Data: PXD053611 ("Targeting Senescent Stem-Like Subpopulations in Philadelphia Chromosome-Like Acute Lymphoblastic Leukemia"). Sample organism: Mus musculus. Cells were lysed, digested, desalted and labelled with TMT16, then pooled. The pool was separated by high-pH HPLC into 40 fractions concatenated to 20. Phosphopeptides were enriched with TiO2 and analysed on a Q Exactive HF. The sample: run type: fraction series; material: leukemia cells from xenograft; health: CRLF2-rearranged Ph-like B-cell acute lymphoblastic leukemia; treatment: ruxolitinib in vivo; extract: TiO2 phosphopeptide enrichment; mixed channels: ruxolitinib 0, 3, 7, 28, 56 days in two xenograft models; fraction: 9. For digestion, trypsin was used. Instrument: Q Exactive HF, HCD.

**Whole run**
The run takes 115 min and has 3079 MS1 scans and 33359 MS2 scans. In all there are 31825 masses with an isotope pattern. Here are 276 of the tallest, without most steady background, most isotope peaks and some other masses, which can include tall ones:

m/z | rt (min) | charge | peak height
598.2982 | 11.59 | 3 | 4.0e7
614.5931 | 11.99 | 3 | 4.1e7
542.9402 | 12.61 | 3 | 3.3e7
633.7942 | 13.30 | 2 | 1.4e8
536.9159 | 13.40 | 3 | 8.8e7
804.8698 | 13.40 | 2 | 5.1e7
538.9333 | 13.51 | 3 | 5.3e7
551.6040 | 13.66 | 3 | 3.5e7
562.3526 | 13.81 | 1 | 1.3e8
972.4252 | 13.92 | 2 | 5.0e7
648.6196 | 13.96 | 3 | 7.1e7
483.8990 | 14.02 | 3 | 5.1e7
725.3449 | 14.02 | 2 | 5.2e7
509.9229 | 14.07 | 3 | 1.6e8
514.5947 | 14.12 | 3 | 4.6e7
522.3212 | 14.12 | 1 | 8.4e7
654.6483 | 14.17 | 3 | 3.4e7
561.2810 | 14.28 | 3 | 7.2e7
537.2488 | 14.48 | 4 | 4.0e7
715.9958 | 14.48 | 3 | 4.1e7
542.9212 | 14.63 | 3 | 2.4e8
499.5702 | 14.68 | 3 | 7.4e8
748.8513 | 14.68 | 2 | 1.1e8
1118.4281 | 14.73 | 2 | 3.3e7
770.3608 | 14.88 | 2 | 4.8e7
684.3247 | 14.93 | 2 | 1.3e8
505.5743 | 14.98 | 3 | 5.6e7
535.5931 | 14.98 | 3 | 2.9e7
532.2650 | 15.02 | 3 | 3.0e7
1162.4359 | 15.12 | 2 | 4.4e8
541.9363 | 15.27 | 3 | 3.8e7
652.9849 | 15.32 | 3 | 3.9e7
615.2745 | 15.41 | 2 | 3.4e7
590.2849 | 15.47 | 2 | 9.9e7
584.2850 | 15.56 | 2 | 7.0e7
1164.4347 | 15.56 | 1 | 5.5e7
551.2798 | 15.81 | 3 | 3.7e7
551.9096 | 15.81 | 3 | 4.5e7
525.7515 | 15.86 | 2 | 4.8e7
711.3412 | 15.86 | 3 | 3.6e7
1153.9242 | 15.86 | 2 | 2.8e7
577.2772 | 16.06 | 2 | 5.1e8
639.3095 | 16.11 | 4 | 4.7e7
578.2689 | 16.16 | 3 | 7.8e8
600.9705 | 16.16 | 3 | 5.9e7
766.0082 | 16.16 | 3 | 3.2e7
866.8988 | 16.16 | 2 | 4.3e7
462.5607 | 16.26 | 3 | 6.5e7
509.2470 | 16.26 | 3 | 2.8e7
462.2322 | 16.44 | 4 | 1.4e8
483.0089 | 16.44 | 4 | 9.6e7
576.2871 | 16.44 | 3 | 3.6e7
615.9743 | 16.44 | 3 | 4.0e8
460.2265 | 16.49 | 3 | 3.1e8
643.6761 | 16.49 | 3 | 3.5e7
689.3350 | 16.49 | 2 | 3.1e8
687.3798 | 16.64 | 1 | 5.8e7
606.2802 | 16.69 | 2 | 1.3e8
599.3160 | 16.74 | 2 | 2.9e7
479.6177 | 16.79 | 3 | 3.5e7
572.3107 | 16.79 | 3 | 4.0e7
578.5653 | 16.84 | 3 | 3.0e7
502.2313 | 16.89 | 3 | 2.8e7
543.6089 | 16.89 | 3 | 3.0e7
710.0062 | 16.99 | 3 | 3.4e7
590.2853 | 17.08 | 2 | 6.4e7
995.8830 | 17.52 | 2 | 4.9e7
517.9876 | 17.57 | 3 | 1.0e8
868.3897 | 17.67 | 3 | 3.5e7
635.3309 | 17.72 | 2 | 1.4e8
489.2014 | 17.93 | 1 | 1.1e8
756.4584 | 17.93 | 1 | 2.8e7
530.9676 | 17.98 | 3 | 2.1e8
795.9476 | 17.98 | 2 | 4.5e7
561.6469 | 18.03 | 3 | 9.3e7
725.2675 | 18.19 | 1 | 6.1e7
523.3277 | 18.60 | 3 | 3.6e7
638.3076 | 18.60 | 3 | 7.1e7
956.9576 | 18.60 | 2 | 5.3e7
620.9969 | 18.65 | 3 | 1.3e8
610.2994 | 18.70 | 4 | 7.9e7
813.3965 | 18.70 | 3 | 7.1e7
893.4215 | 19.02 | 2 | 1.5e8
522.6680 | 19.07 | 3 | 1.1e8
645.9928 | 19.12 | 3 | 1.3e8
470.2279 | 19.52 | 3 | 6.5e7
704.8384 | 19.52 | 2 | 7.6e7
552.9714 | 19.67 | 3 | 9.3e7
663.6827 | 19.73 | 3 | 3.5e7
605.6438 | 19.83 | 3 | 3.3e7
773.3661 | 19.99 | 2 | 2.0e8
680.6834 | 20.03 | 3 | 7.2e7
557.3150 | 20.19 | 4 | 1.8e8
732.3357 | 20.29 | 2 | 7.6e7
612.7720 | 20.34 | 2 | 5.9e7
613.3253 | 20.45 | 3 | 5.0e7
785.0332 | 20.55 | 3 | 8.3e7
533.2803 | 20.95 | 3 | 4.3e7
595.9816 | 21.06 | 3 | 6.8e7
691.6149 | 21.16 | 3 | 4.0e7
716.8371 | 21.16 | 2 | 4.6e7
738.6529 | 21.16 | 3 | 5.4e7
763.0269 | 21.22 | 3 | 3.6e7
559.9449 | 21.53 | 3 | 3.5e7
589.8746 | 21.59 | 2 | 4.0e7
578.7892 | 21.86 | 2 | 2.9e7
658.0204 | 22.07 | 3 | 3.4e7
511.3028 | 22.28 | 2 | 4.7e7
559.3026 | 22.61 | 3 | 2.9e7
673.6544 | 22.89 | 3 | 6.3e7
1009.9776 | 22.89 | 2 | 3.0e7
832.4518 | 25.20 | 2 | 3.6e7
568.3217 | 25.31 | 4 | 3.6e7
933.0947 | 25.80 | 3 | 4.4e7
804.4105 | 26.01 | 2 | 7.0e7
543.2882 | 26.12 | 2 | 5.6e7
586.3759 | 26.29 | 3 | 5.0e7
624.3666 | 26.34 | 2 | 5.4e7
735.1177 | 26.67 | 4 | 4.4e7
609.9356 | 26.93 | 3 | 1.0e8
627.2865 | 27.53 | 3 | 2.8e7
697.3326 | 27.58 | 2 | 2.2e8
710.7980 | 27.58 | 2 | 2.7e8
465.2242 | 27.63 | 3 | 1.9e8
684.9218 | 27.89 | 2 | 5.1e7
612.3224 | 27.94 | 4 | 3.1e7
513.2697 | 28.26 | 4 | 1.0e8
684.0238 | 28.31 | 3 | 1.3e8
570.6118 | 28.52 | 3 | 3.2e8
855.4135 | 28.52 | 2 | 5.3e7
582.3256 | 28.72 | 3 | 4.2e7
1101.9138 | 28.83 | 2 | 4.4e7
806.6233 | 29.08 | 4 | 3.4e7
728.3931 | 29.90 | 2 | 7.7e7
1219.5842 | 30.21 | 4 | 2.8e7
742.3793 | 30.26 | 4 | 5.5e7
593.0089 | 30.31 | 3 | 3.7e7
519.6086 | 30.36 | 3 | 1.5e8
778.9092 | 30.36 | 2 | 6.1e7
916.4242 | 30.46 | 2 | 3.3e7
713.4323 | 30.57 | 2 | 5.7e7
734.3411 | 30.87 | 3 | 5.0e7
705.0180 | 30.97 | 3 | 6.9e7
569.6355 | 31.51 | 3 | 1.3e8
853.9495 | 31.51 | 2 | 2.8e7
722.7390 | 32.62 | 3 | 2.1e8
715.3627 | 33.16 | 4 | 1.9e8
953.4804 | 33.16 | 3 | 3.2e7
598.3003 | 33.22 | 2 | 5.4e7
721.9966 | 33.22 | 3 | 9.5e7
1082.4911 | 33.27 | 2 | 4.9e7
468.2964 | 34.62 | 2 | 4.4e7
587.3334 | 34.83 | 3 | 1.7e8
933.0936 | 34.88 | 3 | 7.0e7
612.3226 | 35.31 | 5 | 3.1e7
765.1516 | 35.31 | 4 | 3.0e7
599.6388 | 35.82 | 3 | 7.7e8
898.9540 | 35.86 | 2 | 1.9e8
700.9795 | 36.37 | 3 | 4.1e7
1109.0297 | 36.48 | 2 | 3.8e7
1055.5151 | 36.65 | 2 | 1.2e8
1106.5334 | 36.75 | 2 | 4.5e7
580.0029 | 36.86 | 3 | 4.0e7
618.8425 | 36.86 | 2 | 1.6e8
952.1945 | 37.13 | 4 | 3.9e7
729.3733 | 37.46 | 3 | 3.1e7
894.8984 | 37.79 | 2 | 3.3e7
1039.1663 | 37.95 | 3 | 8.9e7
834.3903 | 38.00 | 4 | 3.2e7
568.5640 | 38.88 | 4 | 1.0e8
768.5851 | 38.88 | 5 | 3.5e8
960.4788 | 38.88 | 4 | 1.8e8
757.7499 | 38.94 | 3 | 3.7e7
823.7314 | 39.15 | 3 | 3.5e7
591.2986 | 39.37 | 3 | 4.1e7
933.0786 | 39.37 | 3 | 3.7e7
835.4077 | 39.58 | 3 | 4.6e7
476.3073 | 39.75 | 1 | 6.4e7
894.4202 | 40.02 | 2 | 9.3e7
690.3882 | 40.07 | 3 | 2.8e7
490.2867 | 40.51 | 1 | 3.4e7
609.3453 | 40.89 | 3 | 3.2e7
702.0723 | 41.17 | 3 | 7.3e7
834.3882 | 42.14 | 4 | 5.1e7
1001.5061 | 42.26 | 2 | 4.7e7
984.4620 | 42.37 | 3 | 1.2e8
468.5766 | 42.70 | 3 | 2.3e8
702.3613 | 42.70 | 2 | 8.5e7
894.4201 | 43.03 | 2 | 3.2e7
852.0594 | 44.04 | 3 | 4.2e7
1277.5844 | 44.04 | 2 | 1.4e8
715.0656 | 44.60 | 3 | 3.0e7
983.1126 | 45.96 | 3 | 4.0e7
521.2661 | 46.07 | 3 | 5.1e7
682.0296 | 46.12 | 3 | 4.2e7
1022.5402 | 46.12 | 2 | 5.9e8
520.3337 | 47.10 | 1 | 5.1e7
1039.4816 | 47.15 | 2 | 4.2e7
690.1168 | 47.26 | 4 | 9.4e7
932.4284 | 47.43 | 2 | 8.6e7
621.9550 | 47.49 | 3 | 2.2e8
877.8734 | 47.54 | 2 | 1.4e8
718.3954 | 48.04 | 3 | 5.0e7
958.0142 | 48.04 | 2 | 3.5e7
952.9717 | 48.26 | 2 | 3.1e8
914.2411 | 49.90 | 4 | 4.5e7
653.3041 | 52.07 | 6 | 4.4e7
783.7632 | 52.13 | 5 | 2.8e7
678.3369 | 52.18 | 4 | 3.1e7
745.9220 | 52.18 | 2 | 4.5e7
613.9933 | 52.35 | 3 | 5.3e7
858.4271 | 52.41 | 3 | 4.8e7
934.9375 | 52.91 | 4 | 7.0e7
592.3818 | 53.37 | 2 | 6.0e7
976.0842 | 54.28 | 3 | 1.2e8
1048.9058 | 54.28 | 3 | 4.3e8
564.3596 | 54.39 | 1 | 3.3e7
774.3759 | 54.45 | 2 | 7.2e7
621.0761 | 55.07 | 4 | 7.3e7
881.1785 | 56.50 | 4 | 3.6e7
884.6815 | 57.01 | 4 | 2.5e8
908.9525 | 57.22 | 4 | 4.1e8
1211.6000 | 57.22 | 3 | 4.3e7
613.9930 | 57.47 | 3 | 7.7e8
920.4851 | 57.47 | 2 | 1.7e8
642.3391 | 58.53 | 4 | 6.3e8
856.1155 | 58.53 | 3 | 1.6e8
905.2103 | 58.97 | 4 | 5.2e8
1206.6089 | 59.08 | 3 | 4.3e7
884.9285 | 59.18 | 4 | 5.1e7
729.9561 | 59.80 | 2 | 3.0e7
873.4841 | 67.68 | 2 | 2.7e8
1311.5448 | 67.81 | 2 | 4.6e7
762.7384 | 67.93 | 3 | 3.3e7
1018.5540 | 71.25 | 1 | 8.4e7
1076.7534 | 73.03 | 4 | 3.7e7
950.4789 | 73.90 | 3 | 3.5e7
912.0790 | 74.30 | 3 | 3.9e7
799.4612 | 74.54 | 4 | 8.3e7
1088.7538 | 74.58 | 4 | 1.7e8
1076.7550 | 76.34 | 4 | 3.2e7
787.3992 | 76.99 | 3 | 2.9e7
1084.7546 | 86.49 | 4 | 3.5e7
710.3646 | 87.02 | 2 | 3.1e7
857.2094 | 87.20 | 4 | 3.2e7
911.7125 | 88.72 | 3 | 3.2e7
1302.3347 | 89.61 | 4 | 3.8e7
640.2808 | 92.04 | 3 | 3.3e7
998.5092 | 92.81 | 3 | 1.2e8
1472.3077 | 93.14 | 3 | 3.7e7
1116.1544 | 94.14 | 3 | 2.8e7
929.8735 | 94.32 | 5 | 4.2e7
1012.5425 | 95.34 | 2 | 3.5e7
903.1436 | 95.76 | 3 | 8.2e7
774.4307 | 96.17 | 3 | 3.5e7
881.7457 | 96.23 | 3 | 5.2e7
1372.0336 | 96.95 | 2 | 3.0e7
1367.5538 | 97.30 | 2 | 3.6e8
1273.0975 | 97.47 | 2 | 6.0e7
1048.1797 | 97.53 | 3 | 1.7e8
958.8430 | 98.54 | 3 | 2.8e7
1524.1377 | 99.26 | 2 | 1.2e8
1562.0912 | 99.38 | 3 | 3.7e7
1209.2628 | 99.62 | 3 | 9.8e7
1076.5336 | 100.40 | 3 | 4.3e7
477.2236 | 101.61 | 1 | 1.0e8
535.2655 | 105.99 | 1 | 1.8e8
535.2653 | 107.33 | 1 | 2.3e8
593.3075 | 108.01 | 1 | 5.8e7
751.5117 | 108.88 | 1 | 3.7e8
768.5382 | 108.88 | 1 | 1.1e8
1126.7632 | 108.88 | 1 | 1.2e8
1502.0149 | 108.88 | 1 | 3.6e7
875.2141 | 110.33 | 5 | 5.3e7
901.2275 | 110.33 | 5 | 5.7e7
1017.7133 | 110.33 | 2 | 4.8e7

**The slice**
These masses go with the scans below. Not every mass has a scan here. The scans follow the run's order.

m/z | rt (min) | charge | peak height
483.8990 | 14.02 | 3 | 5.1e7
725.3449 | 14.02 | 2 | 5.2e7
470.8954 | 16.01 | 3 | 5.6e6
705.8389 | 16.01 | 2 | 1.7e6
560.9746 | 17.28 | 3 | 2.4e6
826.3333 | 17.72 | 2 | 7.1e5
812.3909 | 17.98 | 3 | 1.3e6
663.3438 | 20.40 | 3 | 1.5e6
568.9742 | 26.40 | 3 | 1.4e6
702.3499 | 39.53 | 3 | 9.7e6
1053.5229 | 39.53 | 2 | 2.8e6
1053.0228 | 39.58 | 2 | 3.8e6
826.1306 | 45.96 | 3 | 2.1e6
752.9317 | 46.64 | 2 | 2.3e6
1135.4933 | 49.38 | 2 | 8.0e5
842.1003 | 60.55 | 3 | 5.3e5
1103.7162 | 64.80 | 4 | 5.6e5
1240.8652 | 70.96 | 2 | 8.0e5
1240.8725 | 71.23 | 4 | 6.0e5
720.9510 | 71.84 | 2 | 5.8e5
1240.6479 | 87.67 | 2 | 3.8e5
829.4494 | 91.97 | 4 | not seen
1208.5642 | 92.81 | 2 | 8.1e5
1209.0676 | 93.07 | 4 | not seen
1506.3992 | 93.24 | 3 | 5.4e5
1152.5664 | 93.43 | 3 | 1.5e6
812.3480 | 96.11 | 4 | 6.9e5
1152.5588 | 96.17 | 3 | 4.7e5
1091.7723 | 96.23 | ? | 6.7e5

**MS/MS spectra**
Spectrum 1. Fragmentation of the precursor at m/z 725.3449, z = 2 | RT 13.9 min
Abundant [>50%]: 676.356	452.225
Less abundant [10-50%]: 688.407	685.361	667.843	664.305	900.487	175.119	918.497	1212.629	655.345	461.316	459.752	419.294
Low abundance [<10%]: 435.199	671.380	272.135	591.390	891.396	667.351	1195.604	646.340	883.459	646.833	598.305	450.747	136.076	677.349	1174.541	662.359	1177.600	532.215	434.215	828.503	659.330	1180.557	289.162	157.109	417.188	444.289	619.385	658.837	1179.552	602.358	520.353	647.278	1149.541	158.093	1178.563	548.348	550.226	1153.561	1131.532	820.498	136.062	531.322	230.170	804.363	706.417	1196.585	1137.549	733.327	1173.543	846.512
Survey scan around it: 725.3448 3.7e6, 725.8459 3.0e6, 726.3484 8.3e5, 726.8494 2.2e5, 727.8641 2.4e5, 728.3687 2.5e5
Explained peaks:
- 175.119: y1
- 289.162: y2
- 452.225: y3
- 664.305: y5
- 461.316: b1
- 548.348: b2
- 619.385: b3
- 157.109: y1-18
- 158.093: y1-17
- 272.135: y2-17
- 434.215: y3-18
- 435.199: y3-17
- 550.226: y4-17
- 647.278: y5-17
- 733.327: y6-98
- 804.363: y7-98
- 891.396: y8-98
- 531.322: b2-17
- 602.358: b3-17
- 688.407: b4-98
- 900.487: b6-98
- 450.747: b6-98^2+
- 1177.600: b8-98
- 520.353: a2
- 591.390: a3
- 676.356: p-98^2+
- 136.076: Imm-Y
ID: (tmtpro)-RSAS(ph)PDYNR
Certainty: 99%

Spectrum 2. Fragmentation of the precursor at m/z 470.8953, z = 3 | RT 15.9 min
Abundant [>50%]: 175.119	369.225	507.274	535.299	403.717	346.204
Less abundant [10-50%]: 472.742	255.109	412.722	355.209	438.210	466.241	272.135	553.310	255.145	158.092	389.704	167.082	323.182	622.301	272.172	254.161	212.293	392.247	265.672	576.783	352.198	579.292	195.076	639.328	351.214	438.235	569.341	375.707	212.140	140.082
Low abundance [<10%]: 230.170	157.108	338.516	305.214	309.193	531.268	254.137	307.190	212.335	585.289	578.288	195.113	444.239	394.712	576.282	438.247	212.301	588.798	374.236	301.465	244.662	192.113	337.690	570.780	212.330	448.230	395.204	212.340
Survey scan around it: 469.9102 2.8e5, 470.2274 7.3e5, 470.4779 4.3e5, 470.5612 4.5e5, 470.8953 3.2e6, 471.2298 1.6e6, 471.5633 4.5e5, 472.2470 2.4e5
Explained peaks:
- 175.119: y1
- 272.172: y2
- 369.225: y3
- 392.247: b1
- 507.274: b2
- 622.301: b3
- 389.704: b4^2+
- 438.235: b5^2+
- 157.108: y1-18
- 158.092: y1-17
- 254.161: y2-18
- 255.145: y2-17
- 351.214: y3-18
- 352.198: y3-17
- 438.247: y4-98
- 535.299: y5-98
- 346.204: y6-98^2+
- 403.717: y7-98^2+
- 472.742: b6-98^2+
- 195.113: int PP
- 272.135: int DR
- 305.214: whole tag
ID: (tmtpro)-SDDRPS(ph)PPR
Certainty: 99%

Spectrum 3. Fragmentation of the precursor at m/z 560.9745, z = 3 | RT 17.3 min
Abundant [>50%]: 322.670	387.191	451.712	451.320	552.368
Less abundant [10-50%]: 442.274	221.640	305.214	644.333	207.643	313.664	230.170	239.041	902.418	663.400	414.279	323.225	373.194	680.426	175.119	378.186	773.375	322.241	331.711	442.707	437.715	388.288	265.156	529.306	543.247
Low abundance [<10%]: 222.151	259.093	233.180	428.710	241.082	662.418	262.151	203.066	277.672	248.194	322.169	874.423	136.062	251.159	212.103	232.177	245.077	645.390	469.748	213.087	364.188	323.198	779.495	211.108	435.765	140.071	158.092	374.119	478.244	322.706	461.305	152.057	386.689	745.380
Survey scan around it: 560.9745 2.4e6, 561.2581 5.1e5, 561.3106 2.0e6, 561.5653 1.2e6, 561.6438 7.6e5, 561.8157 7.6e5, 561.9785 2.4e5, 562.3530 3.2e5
Explained peaks:
- 451.320: y1
- 552.368: y2
- 680.426: y3
- 779.495: y4
- 442.274: b1
- 221.640: b1^2+
- 529.306: b2
- 265.156: b2^2+
- 644.333: b3
- 322.670: b3^2+
- 773.375: b4
- 387.191: b4^2+
- 902.418: b5
- 451.712: b5^2+
- 662.418: y3-18
- 663.400: y3-17
- 331.711: y3-18^2+
- 313.664: b3-18^2+
- 378.186: b4-18^2+
- 442.707: b5-18^2+
- 414.279: a1
- 745.380: a4
- 874.423: a5
- 203.066: int SD
- 241.082: int EE-18
- 245.077: int DE
- 259.093: int EE
- 374.119: int DEE
- 305.214: whole tag
ID: (tmtpro)-HSDEEVQTK(tmtpro)
Certainty: 99%

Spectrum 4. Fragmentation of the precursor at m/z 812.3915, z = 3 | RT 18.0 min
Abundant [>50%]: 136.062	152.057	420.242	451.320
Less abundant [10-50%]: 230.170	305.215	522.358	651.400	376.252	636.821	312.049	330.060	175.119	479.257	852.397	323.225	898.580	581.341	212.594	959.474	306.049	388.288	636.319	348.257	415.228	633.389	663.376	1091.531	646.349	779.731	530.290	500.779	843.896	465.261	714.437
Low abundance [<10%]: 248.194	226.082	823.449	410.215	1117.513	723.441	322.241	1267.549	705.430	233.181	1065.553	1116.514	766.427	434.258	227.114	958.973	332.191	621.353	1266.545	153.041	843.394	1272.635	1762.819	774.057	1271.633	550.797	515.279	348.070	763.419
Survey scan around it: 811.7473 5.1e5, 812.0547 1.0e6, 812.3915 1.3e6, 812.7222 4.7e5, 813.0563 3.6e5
Explained peaks:
- 451.320: y1
- 522.358: y2
- 651.400: y3
- 766.427: y4
- 823.449: y5
- 1065.553: y7
- 420.242: b1
- 663.376: b3
- 332.191: b3^2+
- 633.389: y3-18
- 958.973: y16-98^2+
- 646.349: b3-17
- 415.228: b5-98^2+
- 479.257: b6-98^2+
- 1271.633: b10-98
- 636.319: b10-98^2+
- 843.394: b14-98^2+
- 305.215: whole tag
- 636.821: b10-98^2+ 13C
- 843.896: b14-98^2+ 13C
- 959.474: y16-98^2+ 13C
- 1272.635: b10-98 13C
ID: (tmtpro)-DSRPS(ph)QAAGDNQGDEAK(tmtpro) with an M+1 precursor
Certainty: 99%

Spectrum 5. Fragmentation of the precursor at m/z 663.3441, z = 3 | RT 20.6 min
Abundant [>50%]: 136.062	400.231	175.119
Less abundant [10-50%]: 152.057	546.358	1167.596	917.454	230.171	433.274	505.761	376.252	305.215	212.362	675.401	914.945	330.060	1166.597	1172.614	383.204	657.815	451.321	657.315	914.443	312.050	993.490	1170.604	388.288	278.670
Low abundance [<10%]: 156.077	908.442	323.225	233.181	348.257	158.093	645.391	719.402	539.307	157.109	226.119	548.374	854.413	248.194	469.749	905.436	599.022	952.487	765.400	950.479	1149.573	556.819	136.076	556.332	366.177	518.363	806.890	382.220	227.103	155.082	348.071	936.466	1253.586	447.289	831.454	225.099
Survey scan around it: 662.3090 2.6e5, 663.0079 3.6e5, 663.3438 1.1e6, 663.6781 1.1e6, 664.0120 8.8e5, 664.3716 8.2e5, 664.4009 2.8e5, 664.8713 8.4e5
Explained peaks:
- 175.119: y1
- 657.315: y10^2+
- 806.890: y13^2+
- 376.252: b1
- 447.289: b2
- 546.358: b3
- 675.401: b4
- 157.109: y1-18
- 158.093: y1-17
- 348.257: a1
- 518.363: a3
- 136.076: Imm-Y
- 305.215: whole tag
- 657.815: y10^2+ 13C
ID: (tmtpro)-AAVEM(ox)YSEDWVIVR
Certainty: 90%

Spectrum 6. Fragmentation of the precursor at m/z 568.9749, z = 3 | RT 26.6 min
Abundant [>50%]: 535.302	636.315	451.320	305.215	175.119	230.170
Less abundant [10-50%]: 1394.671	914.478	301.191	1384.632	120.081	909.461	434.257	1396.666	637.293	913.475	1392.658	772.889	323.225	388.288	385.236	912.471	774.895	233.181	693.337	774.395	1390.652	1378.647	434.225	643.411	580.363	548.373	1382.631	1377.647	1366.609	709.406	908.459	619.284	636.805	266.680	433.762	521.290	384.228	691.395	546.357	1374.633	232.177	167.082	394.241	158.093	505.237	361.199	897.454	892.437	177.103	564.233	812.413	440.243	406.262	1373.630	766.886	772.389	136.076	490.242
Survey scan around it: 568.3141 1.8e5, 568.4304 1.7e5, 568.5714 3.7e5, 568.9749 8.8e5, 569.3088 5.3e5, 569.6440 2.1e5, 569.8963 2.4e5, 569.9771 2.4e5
Explained peaks:
- 451.320: y1
- 580.363: y2
- 709.406: y3
- 535.302: y6^2+
- 434.257: b1
- 521.290: b2
- 636.315: b3
- 693.337: b4
- 691.395: y3-18
- 490.242: b6-17^2+
- 619.284: b8-17^2+
- 406.262: a1
- 361.199: int GFR
- 120.081: Imm-F
- 305.215: whole tag
ID: (tmtpro)-ESDGFREEK(tmtpro)
Certainty: 99%

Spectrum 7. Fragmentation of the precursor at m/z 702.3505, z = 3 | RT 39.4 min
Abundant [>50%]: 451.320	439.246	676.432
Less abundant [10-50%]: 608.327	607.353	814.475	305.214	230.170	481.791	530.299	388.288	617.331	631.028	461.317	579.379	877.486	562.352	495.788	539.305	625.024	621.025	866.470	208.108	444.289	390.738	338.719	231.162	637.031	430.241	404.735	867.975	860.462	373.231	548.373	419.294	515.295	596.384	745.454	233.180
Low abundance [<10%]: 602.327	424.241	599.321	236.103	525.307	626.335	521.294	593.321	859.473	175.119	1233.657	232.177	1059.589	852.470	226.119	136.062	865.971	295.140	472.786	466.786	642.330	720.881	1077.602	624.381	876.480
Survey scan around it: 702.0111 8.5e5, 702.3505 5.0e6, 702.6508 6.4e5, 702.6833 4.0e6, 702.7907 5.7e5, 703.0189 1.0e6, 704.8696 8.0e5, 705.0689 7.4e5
Explained peaks:
- 451.320: y1
- 579.379: y2
- 676.432: y3
- 338.719: y3^2+
- 461.317: b1
- 231.162: b1^2+
- 624.381: b2
- 404.735: b4^2+
- 562.352: y2-17
- 745.454: y4-98
- 373.231: y4-98^2+
- 607.353: b2-17
- 877.486: b5-98
- 439.246: b5-98^2+
- 495.788: b6-98^2+
- 1077.602: b7-98
- 539.305: b7-98^2+
- 596.384: a2
- 226.119: int PQ
- 305.214: whole tag
ID: (tmtpro)-RYPSS(ph)ISSS(ph)PQK(tmtpro)
Certainty: 95%

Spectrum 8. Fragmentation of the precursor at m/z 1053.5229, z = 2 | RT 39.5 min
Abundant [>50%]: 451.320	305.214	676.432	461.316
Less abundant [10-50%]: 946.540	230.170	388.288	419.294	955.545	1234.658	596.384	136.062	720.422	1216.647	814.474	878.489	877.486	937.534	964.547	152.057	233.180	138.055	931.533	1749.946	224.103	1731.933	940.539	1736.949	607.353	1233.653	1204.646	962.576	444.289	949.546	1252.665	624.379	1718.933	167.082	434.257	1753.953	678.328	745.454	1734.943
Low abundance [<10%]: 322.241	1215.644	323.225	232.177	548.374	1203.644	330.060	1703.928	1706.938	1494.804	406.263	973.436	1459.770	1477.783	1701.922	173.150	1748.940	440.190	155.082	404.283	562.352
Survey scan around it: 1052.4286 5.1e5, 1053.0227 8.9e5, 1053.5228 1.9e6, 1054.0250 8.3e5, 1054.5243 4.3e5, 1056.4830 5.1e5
Explained peaks:
- 451.320: y1
- 676.432: y3
- 461.316: b1
- 624.379: b2
- 562.352: y2-17
- 745.454: y4-98
- 607.353: b2-17
- 877.486: b5-98
- 596.384: a2
- 305.214: whole tag
- 878.489: b5-98 13C
ID: (tmtpro)-RYPSS(ph)ISSS(ph)PQK(tmtpro) with an M+1 precursor
Certainty: 20%
Could also be: (tmtpro)-RYPS(ph)SISSS(ph)PQK(tmtpro) with an M+1 precursor (confidence 10%); (tmtpro)-RYPSSISS(ph)S(ph)PQK(tmtpro) with an M+1 precursor (confidence 10%); (tmtpro)-RYPSSIS(ph)SS(ph)PQK(tmtpro) with an M+1 precursor (confidence 10%)
The doubt is over which residue is modified.

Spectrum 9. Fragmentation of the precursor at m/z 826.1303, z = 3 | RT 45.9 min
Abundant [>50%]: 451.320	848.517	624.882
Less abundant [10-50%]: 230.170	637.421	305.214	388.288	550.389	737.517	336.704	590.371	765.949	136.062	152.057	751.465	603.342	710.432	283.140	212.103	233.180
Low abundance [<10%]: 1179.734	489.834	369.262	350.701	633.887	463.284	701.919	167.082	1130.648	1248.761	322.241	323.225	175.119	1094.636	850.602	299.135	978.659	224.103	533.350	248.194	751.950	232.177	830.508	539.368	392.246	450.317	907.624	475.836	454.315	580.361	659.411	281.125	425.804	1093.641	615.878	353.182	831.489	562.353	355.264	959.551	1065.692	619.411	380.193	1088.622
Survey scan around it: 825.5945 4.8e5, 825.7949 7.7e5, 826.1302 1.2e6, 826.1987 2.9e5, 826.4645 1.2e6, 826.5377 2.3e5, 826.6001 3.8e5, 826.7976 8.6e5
Explained peaks:
- 451.320: y1
- 550.389: y2
- 637.421: y3
- 751.465: y4
- 848.517: y5
- 1130.648: y8
- 737.517: b1
- 369.262: b1^2+
- 850.602: b2
- 425.804: b2^2+
- 907.624: b3
- 454.315: b3^2+
- 978.659: b4
- 489.834: b4^2+
- 1065.692: b5
- 533.350: b5^2+
- 1179.734: b6
- 590.371: b6^2+
- 619.411: y3-18
- 830.508: y5-18
- 831.489: y5-17
- 959.551: y6-17
- 1248.761: b7-98
- 624.882: b7-98^2+
- 701.919: b9-98^2+
- 765.949: b10-98^2+
- 212.103: int PN
- 281.125: int PNS-18
- 283.140: int PGQ
- 299.135: int PNS
- 380.193: int PGQP
- 305.214: whole tag
ID: (tmtpro)-K(tmtpro)LGASNS(ph)PGQPNSVK(tmtpro)
Certainty: 99%

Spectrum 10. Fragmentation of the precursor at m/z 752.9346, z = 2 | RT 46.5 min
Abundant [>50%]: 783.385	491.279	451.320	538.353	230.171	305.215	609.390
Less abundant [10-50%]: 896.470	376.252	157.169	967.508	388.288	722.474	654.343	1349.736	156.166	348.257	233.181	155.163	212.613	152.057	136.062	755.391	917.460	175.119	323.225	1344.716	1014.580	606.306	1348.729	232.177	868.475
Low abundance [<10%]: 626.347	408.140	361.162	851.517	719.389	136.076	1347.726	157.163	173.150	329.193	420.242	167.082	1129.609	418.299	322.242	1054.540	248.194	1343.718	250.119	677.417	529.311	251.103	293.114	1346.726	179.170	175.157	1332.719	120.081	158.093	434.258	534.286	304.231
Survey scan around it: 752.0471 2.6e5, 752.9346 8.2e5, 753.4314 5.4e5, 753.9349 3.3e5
Explained peaks:
- 451.320: y1
- 538.353: y2
- 609.390: y3
- 722.474: y4
- 851.517: y5
- 1014.580: y6
- 1129.609: y7
- 376.252: b1
- 491.279: b2
- 654.343: b3
- 783.385: b4
- 896.470: b5
- 967.508: b6
- 1054.540: b7
- 348.257: a1
- 626.347: a3
- 755.391: a4
- 868.475: a5
- 293.114: int YE
- 408.140: int DYE
- 136.076: Imm-Y
- 305.215: whole tag
ID: (tmtpro)-ADYEIASK(tmtpro)
Certainty: 90%

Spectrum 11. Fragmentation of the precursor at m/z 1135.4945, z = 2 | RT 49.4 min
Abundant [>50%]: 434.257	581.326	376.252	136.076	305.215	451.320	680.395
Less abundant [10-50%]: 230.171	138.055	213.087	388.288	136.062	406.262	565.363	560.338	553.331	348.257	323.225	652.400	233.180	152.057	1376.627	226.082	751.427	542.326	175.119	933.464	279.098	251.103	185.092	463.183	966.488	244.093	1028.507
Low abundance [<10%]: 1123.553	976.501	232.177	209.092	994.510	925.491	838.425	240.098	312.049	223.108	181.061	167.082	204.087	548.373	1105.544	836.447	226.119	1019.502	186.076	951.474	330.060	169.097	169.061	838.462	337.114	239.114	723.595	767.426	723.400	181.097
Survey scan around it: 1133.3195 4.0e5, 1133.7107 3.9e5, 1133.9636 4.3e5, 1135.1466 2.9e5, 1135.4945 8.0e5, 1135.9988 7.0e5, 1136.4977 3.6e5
Explained peaks:
- 451.320: y1
- 565.363: y2
- 751.427: y4
- 838.462: y5
- 925.491: y6
- 434.257: b1
- 581.326: b2
- 680.395: b3
- 767.426: b4
- 994.510: y7-98
- 1123.553: y8-98
- 836.447: b5-98
- 951.474: b6-98
- 406.262: a1
- 553.331: a2
- 652.400: a3
- 305.215: whole tag
ID: (tmtpro)-EFVSS(ph)DES(ph)SSGENK(tmtpro)
Certainty: 95%

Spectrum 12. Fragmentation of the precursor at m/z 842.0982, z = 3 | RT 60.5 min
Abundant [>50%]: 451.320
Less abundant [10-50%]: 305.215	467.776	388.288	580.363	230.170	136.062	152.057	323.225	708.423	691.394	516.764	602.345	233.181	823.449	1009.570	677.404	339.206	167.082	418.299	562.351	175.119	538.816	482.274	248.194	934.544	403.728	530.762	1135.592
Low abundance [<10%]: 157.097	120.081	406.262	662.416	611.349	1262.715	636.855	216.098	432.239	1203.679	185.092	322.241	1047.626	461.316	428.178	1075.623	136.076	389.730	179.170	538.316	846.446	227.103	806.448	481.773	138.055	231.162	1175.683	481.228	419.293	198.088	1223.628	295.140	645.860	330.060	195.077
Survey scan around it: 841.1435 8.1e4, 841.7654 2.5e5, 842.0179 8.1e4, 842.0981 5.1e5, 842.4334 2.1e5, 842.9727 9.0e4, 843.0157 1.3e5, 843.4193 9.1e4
Explained peaks:
- 451.320: y1
- 677.404: y3
- 339.206: y3^2+
- 806.448: y4
- 403.728: y4^2+
- 432.239: y5^2+
- 846.446: y5-17
- 120.081: Imm-F
ID: (ac)-MEARTIS(ph)FGK(tmtpro)NGEEPK(tmtpro)
Certainty: 50%
Could also be: (ac)-MEART(ph)ISFGK(tmtpro)NGEEPK(tmtpro) (confidence 35%)
The doubt is over which residue is modified.

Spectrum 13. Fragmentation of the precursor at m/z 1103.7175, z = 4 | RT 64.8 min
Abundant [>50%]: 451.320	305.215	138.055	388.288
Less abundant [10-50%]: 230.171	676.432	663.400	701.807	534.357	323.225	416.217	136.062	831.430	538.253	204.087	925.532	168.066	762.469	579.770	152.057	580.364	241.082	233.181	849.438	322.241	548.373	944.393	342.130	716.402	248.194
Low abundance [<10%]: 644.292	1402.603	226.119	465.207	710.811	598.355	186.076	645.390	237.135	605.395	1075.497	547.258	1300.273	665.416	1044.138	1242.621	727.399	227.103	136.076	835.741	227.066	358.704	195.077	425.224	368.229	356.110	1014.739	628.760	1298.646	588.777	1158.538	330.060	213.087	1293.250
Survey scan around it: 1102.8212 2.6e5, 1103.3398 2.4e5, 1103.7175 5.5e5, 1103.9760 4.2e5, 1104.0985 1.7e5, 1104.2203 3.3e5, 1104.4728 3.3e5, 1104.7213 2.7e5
Explained peaks:
- 451.320: y1
- 598.355: y2
- 727.399: y3
- 465.207: b5^2+
- 534.357: y2-64
- 663.400: y3-64
- 762.469: y4-64
- 716.402: b4-98
- 358.704: b4-98^2+
- 831.430: b5-98
- 416.217: b5-98^2+
- 1075.497: b7-98
- 538.253: b7-98^2+
- 588.777: b8-98^2+
- 628.760: b8-18^2+
- 710.811: b10-98^2+
- 136.076: Imm-Y
- 305.215: whole tag
ID: (tmtpro)-GRES(ph)DEDTEDAS(ph)ETDLAK(tmtpro)HDEEDY(ph)VEM(ox)K(tmtpro)
Certainty: 30%
Could also be: (tmtpro)-GRES(ph)DEDTEDAS(ph)ET(ph)DLAK(tmtpro)HDEEDYVEM(ox)K(tmtpro) (confidence 30%); (tmtpro)-GRES(ph)DEDTEDASET(ph)DLAK(tmtpro)HDEEDY(ph)VEM(ox)K(tmtpro) (confidence 20%)
The doubt is over which residue is modified.

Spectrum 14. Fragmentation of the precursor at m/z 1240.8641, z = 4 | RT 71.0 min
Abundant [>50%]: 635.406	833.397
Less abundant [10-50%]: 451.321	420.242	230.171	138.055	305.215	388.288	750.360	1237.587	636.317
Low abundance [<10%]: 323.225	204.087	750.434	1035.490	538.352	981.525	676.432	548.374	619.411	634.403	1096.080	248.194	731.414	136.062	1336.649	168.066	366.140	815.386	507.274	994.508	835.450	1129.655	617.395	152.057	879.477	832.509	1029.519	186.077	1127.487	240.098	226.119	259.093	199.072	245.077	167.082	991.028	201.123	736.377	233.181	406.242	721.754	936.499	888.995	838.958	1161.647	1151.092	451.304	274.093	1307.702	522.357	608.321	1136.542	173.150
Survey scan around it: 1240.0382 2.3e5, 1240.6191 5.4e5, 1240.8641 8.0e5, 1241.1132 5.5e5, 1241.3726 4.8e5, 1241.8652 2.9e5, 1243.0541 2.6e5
Explained peaks:
- 451.321: y1
- 538.352: y2
- 635.406: y3
- 750.434: y4
- 879.477: y5
- 994.508: y6
- 835.450: y10^2+
- 936.499: y12^2+
- 1336.649: y19^2+
- 420.242: b1
- 507.274: b2
- 636.317: b3
- 750.360: b4
- 1127.487: b7
- 617.395: y3-18
- 833.397: b5-98
- 1029.519: b7-98
- 731.414: b8-98^2+
- 838.958: b11-98^2+
- 981.525: b14-98^2+
- 608.321: a3
- 201.123: int TV
- 245.077: int DE
- 259.093: int EE
- 305.215: whole tag
ID: (tmtpro)-DSENT(ph)PVK(tmtpro)GGTVADLDEQDEEAVTTGGK(tmtpro)EDEDPSK(tmtpro) with an M+1 precursor
Certainty: 99%

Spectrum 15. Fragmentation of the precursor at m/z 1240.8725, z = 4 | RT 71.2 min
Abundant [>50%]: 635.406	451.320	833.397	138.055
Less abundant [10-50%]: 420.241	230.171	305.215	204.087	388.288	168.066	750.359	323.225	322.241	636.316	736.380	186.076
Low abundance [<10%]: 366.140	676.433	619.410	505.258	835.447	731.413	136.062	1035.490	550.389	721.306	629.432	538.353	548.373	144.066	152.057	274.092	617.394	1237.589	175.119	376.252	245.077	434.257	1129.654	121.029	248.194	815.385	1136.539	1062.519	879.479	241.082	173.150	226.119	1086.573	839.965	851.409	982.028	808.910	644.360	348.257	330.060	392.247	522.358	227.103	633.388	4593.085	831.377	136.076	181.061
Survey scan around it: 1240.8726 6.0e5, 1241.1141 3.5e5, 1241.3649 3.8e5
Explained peaks:
- 451.320: y1
- 538.353: y2
- 635.406: y3
- 879.479: y5
- 835.447: y10^2+
- 1062.519: y24^3+
- 420.241: b1
- 636.316: b3
- 750.359: b4
- 808.910: b9^2+
- 617.394: y3-18
- 833.397: b5-98
- 731.413: b8-98^2+
- 392.247: a1
- 245.077: int DE
- 629.432: int PVK(tmtpro)
- 305.215: whole tag
ID: (tmtpro)-DSENT(ph)PVK(tmtpro)GGTVADLDEQDEEAVTTGGK(tmtpro)EDEDPSK(tmtpro) with an M+1 precursor
Certainty: 85%

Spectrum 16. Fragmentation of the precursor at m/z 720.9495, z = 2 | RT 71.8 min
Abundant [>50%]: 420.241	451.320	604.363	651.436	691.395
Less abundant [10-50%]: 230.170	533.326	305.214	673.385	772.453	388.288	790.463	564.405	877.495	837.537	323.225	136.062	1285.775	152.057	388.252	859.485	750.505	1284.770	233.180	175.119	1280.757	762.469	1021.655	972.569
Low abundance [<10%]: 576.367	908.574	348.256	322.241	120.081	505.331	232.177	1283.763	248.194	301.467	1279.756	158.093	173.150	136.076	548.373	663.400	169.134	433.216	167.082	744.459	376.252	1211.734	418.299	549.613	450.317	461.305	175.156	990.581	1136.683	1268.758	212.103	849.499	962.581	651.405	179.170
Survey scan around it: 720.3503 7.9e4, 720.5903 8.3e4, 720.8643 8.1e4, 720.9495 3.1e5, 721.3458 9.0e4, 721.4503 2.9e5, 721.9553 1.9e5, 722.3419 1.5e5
Explained peaks:
- 451.320: y1
- 564.405: y2
- 651.436: y3
- 750.505: y4
- 837.537: y5
- 908.574: y6
- 1021.655: y7
- 420.241: b1
- 533.326: b2
- 604.363: b3
- 691.395: b4
- 790.463: b5
- 877.495: b6
- 990.581: b7
- 673.385: b4-18
- 772.453: b5-18
- 859.485: b6-18
- 972.569: b7-18
- 505.331: a2
- 576.367: a3
- 663.400: a4
- 762.469: a5
- 849.499: a6
- 962.581: a7
- 305.214: whole tag
ID: (tmtpro)-DLASVSLK(tmtpro)
Certainty: 99%

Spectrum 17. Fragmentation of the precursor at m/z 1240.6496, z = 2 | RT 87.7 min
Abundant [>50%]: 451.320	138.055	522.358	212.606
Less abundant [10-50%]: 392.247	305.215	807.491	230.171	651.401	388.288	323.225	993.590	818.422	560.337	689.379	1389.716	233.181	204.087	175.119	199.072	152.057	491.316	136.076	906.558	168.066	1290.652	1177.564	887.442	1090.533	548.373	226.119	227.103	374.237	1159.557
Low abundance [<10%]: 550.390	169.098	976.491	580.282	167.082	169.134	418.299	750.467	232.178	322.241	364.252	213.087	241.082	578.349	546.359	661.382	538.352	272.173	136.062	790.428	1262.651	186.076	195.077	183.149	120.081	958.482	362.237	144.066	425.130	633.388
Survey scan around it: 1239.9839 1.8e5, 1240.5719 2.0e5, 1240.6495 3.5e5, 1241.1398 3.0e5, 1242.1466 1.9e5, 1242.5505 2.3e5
Explained peaks:
- 451.320: y1
- 522.358: y2
- 651.401: y3
- 750.467: y4
- 807.491: y5
- 906.558: y6
- 993.590: y7
- 392.247: b1
- 491.316: b2
- 633.388: y3-18
- 560.337: b3-98
- 689.379: b4-98
- 818.422: b5-98
- 976.491: b7-98
- 1090.533: b8-98
- 1177.564: b9-98
- 1290.652: b10-98
- 1389.716: b11-98
- 364.252: a1
- 305.215: whole tag
ID: (tmtpro)-SVS(ph)EESANSLVSVGVEAK(tmtpro)
Certainty: 85%
Could also be: (tmtpro)-SVSEES(ph)ANSLVSVGVEAK(tmtpro) (confidence 15%)
The doubt is over which residue is modified.

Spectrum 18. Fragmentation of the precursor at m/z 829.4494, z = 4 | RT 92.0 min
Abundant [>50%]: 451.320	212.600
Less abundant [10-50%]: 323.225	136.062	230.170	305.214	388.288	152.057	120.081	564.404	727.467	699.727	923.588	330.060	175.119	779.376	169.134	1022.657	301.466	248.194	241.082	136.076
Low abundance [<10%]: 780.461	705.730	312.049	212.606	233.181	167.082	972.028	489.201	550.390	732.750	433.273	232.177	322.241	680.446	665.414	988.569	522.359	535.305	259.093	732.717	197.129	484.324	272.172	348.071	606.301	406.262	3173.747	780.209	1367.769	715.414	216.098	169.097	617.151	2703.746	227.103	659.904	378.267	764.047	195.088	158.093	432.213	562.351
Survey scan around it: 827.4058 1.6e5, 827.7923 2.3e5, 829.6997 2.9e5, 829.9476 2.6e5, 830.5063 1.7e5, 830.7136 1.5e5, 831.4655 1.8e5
Explained peaks:
- 451.320: y1
- 564.404: y2
- 727.467: y3
- 923.588: y5
- 1022.657: y6
- 406.262: b1
- 535.305: b2
- 779.376: b4
- 378.267: a1
- 136.076: Imm-Y
- 305.214: whole tag
ID: (tmtpro)-TEEDS(ph)K(tmtpro)S(ph)IK(tmtpro)SDVPVYLK(tmtpro)
Certainty: 35%
Could also be: (tmtpro)-TEEDS(ph)K(tmtpro)SIK(tmtpro)S(ph)DVPVYLK(tmtpro) (confidence 35%); (tmtpro)-TEEDSK(tmtpro)S(ph)IK(tmtpro)S(ph)DVPVYLK(tmtpro) (confidence 25%)
The doubt is over which residue is modified.

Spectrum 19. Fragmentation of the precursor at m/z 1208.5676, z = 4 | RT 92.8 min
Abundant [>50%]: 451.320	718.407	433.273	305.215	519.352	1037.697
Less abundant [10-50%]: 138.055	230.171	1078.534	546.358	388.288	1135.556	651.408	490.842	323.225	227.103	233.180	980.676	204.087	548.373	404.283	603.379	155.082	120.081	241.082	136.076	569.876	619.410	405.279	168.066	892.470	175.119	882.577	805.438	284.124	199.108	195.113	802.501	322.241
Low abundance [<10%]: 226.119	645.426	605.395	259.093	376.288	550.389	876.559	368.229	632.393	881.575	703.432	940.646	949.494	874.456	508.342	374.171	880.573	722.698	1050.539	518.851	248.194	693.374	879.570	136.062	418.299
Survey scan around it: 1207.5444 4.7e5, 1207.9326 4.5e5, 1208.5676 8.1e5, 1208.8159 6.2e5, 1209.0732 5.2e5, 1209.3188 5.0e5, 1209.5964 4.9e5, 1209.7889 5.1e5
Explained peaks:
- 451.320: y1
- 940.646: y3
- 1037.697: y4
- 519.352: y4^2+
- 569.876: y5^2+
- 651.408: y6^2+
- 284.124: int EGP
- 374.171: int PEF
- 120.081: Imm-F
- 136.076: Imm-Y
- 305.215: whole tag
ID: (tmtpro)-ELGDS(ph)S(ph)GEGPEFVEEEEEVALRSDSEGSDYTPGK(tmtpro)K(tmtpro)
Certainty: 15%
Could also be: (tmtpro)-ELGDS(ph)SGEGPEFVEEEEEVALRSDS(ph)EGSDYTPGK(tmtpro)K(tmtpro) (confidence 10%); (tmtpro)-ELGDS(ph)SGEGPEFVEEEEEVALRS(ph)DSEGSDYTPGK(tmtpro)K(tmtpro) (confidence 10%); (tmtpro)-ELGDSS(ph)GEGPEFVEEEEEVALRSDS(ph)EGSDYTPGK(tmtpro)K(tmtpro) (confidence 5%)
The doubt is over which residue is modified.

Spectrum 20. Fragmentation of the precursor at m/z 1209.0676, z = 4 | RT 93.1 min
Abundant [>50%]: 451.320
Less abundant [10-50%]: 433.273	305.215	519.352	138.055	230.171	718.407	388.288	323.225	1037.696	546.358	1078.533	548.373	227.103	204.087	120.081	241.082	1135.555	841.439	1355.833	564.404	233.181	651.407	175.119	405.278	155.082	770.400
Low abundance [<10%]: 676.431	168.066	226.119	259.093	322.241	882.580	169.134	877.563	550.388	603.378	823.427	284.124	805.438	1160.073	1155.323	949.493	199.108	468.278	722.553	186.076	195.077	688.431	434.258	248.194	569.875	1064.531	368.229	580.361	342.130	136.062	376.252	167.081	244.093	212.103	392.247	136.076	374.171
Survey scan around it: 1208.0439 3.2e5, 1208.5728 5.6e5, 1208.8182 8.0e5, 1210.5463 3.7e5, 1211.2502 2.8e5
Explained peaks:
- 451.320: y1
- 1037.696: y4
- 519.352: y4^2+
- 569.875: y5^2+
- 651.407: y6^2+
- 434.258: b1
- 244.093: int GEG
- 284.124: int EGP
- 374.171: int PEF
- 688.431: int TPGK(tmtpro)
- 120.081: Imm-F
- 136.076: Imm-Y
- 305.215: whole tag
ID: (tmtpro)-ELGDS(ph)S(ph)GEGPEFVEEEEEVALRSDSEGSDYTPGK(tmtpro)K(tmtpro) with an M+2 precursor
Certainty: 15%
Could also be: (tmtpro)-ELGDS(ph)SGEGPEFVEEEEEVALRS(ph)DSEGSDYTPGK(tmtpro)K(tmtpro) with an M+2 precursor (confidence 10%); (tmtpro)-ELGDS(ph)SGEGPEFVEEEEEVALRSDS(ph)EGSDYTPGK(tmtpro)K(tmtpro) with an M+2 precursor (confidence 10%); (tmtpro)-ELGDSS(ph)GEGPEFVEEEEEVALRS(ph)DSEGSDYTPGK(tmtpro)K(tmtpro) with an M+2 precursor (confidence 5%)
The doubt is over which residue is modified.

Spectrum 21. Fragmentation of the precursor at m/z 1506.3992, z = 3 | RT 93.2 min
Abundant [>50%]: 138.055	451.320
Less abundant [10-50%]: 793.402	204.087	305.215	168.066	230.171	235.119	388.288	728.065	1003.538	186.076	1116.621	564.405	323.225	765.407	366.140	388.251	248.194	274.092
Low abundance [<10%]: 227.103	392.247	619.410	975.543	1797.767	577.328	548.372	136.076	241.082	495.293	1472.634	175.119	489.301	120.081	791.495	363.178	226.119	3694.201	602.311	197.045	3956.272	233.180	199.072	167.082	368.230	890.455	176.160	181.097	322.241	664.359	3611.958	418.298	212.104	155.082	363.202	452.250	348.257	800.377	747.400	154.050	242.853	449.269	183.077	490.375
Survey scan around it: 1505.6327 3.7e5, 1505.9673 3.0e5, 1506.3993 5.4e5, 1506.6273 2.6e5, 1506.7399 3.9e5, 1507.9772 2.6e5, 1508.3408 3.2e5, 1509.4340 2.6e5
Explained peaks:
- 451.320: y1
- 564.405: y2
- 392.247: b1
- 449.269: b2
- 577.328: b4
- 664.359: b5
- 793.402: b6
- 890.455: b7
- 1003.538: b8
- 1116.621: b9
- 791.495: y5-98
- 765.407: a6
- 975.543: a8
- 363.178: int PHQ
- 136.076: Imm-Y
- 305.215: whole tag
ID: [+304.2071]-SGGASEPLLPHQPSLETQLYC[+58.0055]GQAEGGSEGPSTS[+79.9663]GTLK[+304.2071]
Certainty: 55%
Could also be: [+304.2071]-SGGASEPLLPHQPSLETQLYC[+58.0055]GQAEGGSEGPSTSGT[+79.9663]LK[+304.2071] (confidence 25%)
The doubt is over which residue is modified.

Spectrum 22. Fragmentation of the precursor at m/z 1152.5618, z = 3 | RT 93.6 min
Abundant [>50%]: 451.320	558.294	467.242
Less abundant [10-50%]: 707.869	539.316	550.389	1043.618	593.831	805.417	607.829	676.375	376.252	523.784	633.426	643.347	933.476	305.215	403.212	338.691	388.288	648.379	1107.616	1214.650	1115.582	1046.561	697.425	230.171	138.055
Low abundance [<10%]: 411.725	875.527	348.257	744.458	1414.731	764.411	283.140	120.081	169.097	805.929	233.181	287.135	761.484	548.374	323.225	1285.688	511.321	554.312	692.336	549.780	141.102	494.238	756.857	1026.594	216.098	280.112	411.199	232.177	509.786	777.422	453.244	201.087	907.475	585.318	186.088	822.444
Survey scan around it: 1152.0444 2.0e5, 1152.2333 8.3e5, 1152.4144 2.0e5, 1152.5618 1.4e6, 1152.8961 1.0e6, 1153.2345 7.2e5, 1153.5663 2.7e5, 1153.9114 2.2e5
Explained peaks:
- 451.320: y1
- 550.389: y2
- 697.425: y3
- 1107.616: y7
- 554.312: y7^2+
- 376.252: b1
- 539.316: b2
- 676.375: b3
- 338.691: b3^2+
- 805.417: b4
- 403.212: b4^2+
- 933.476: b5
- 467.242: b5^2+
- 1046.561: b6
- 523.784: b6^2+
- 692.336: b9^2+
- 756.857: b10^2+
- 633.426: y3-64
- 761.484: y4-64
- 875.527: y5-64
- 1043.618: y7-64
- 1115.582: b7-98
- 558.294: b7-98^2+
- 1214.650: b8-98
- 607.829: b8-98^2+
- 1285.688: b9-98
- 643.347: b9-98^2+
- 1414.731: b10-98
- 707.869: b10-98^2+
- 764.411: b11-98^2+
- 907.475: b14-98^2+
- 348.257: a1
- 511.321: a2
- 648.379: a3
- 777.422: a4
- 141.102: int PA-28
- 169.097: int PA
- 186.088: int NA
- 201.087: int AE
- 216.098: int TN
- 283.140: int PAN
- 287.135: int TNA
- 411.199: int PANQ
- 120.081: Imm-F
- 305.215: whole tag
ID: [+304.2071]-AYHEQLS[+79.9663]VAEITNAC[+58.0055]FEPANQM[+15.9949]VK[+304.2071]
Certainty: 90%

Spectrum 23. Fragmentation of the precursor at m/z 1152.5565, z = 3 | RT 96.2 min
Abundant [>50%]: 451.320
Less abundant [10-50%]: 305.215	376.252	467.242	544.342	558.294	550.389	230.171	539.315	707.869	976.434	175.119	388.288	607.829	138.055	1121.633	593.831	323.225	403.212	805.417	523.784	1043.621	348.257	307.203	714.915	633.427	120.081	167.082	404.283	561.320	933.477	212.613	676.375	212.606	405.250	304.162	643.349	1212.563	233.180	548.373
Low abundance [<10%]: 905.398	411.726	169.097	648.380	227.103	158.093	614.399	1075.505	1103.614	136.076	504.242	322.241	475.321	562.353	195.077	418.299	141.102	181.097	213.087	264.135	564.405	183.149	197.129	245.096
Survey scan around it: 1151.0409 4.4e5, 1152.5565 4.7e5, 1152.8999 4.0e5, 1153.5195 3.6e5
The same precursor as scan 22, but 3 min later. The peaks in common include that scan's b3, b4, b4^2+, b5, b5^2+, b6^2+, y1 and y2.
Explained peaks:
- 451.320: y1
- 550.389: y2
- 376.252: b1
- 539.315: b2
- 676.375: b3
- 805.417: b4
- 403.212: b4^2+
- 933.477: b5
- 467.242: b5^2+
- 523.784: b6^2+
- 633.427: y3-64
- 1043.621: y7-64
- 558.294: b7-98^2+
- 607.829: b8-98^2+
- 643.349: b9-98^2+
- 707.869: b10-98^2+
- 348.257: a1
- 648.380: a3
- 141.102: int PA-28
- 169.097: int PA
- 227.103: int EP
- 120.081: Imm-F
- 136.076: Imm-Y
- 305.215: whole tag
ID: [+304.2071]-AYHEQLS[+79.9663]VAEITNAC[+58.0055]FEPANQM[+15.9949]VK[+304.2071]
Certainty: 90%

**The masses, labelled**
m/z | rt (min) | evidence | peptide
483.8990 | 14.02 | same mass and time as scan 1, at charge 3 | (tmtpro)-RSAS(ph)PDYNR
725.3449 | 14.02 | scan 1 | (tmtpro)-RSAS(ph)PDYNR
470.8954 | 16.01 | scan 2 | (tmtpro)-SDDRPS(ph)PPR
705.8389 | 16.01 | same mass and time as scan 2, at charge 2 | (tmtpro)-SDDRPS(ph)PPR
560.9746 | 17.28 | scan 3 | (tmtpro)-HSDEEVQTK(tmtpro)
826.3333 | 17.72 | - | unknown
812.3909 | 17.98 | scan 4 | (tmtpro)-DSRPS(ph)QAAGDNQGDEAK(tmtpro) with an M+1 precursor
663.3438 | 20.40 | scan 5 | (tmtpro)-AAVEM(ox)YSEDWVIVR
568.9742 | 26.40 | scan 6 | (tmtpro)-ESDGFREEK(tmtpro)
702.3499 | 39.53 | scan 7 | (tmtpro)-RYPSS(ph)ISSS(ph)PQK(tmtpro)
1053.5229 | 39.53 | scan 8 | (tmtpro)-RYPSS(ph)ISSS(ph)PQK(tmtpro) with an M+1 precursor (only a guess)
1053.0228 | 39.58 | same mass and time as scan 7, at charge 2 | (tmtpro)-RYPSS(ph)ISSS(ph)PQK(tmtpro)
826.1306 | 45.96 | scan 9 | (tmtpro)-K(tmtpro)LGASNS(ph)PGQPNSVK(tmtpro)
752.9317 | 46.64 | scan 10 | (tmtpro)-ADYEIASK(tmtpro)
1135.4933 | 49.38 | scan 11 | (tmtpro)-EFVSS(ph)DES(ph)SSGENK(tmtpro)
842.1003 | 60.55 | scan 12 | (ac)-MEARTIS(ph)FGK(tmtpro)NGEEPK(tmtpro) (site uncertain)
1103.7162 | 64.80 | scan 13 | (tmtpro)-GRES(ph)DEDTEDAS(ph)ETDLAK(tmtpro)HDEEDY(ph)VEM(ox)K(tmtpro) (site uncertain)
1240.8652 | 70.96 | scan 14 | (tmtpro)-DSENT(ph)PVK(tmtpro)GGTVADLDEQDEEAVTTGGK(tmtpro)EDEDPSK(tmtpro) with an M+1 precursor
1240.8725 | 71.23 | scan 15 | (tmtpro)-DSENT(ph)PVK(tmtpro)GGTVADLDEQDEEAVTTGGK(tmtpro)EDEDPSK(tmtpro) with an M+1 precursor
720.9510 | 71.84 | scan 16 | (tmtpro)-DLASVSLK(tmtpro)
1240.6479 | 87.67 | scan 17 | (tmtpro)-SVS(ph)EESANSLVSVGVEAK(tmtpro) (site uncertain)
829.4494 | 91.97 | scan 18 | (tmtpro)-TEEDS(ph)K(tmtpro)S(ph)IK(tmtpro)SDVPVYLK(tmtpro) (site uncertain)
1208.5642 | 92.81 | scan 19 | (tmtpro)-ELGDS(ph)S(ph)GEGPEFVEEEEEVALRSDSEGSDYTPGK(tmtpro)K(tmtpro) (only a guess)
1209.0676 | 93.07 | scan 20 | (tmtpro)-ELGDS(ph)S(ph)GEGPEFVEEEEEVALRSDSEGSDYTPGK(tmtpro)K(tmtpro) with an M+2 precursor (only a guess)
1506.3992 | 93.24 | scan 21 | [+304.2071]-SGGASEPLLPHQPSLETQLYC[+58.0055]GQAEGGSEGPSTS[+79.9663]GTLK[+304.2071] (uncertain)
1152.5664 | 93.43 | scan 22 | [+304.2071]-AYHEQLS[+79.9663]VAEITNAC[+58.0055]FEPANQM[+15.9949]VK[+304.2071]
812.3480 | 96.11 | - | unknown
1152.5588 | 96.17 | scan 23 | [+304.2071]-AYHEQLS[+79.9663]VAEITNAC[+58.0055]FEPANQM[+15.9949]VK[+304.2071]
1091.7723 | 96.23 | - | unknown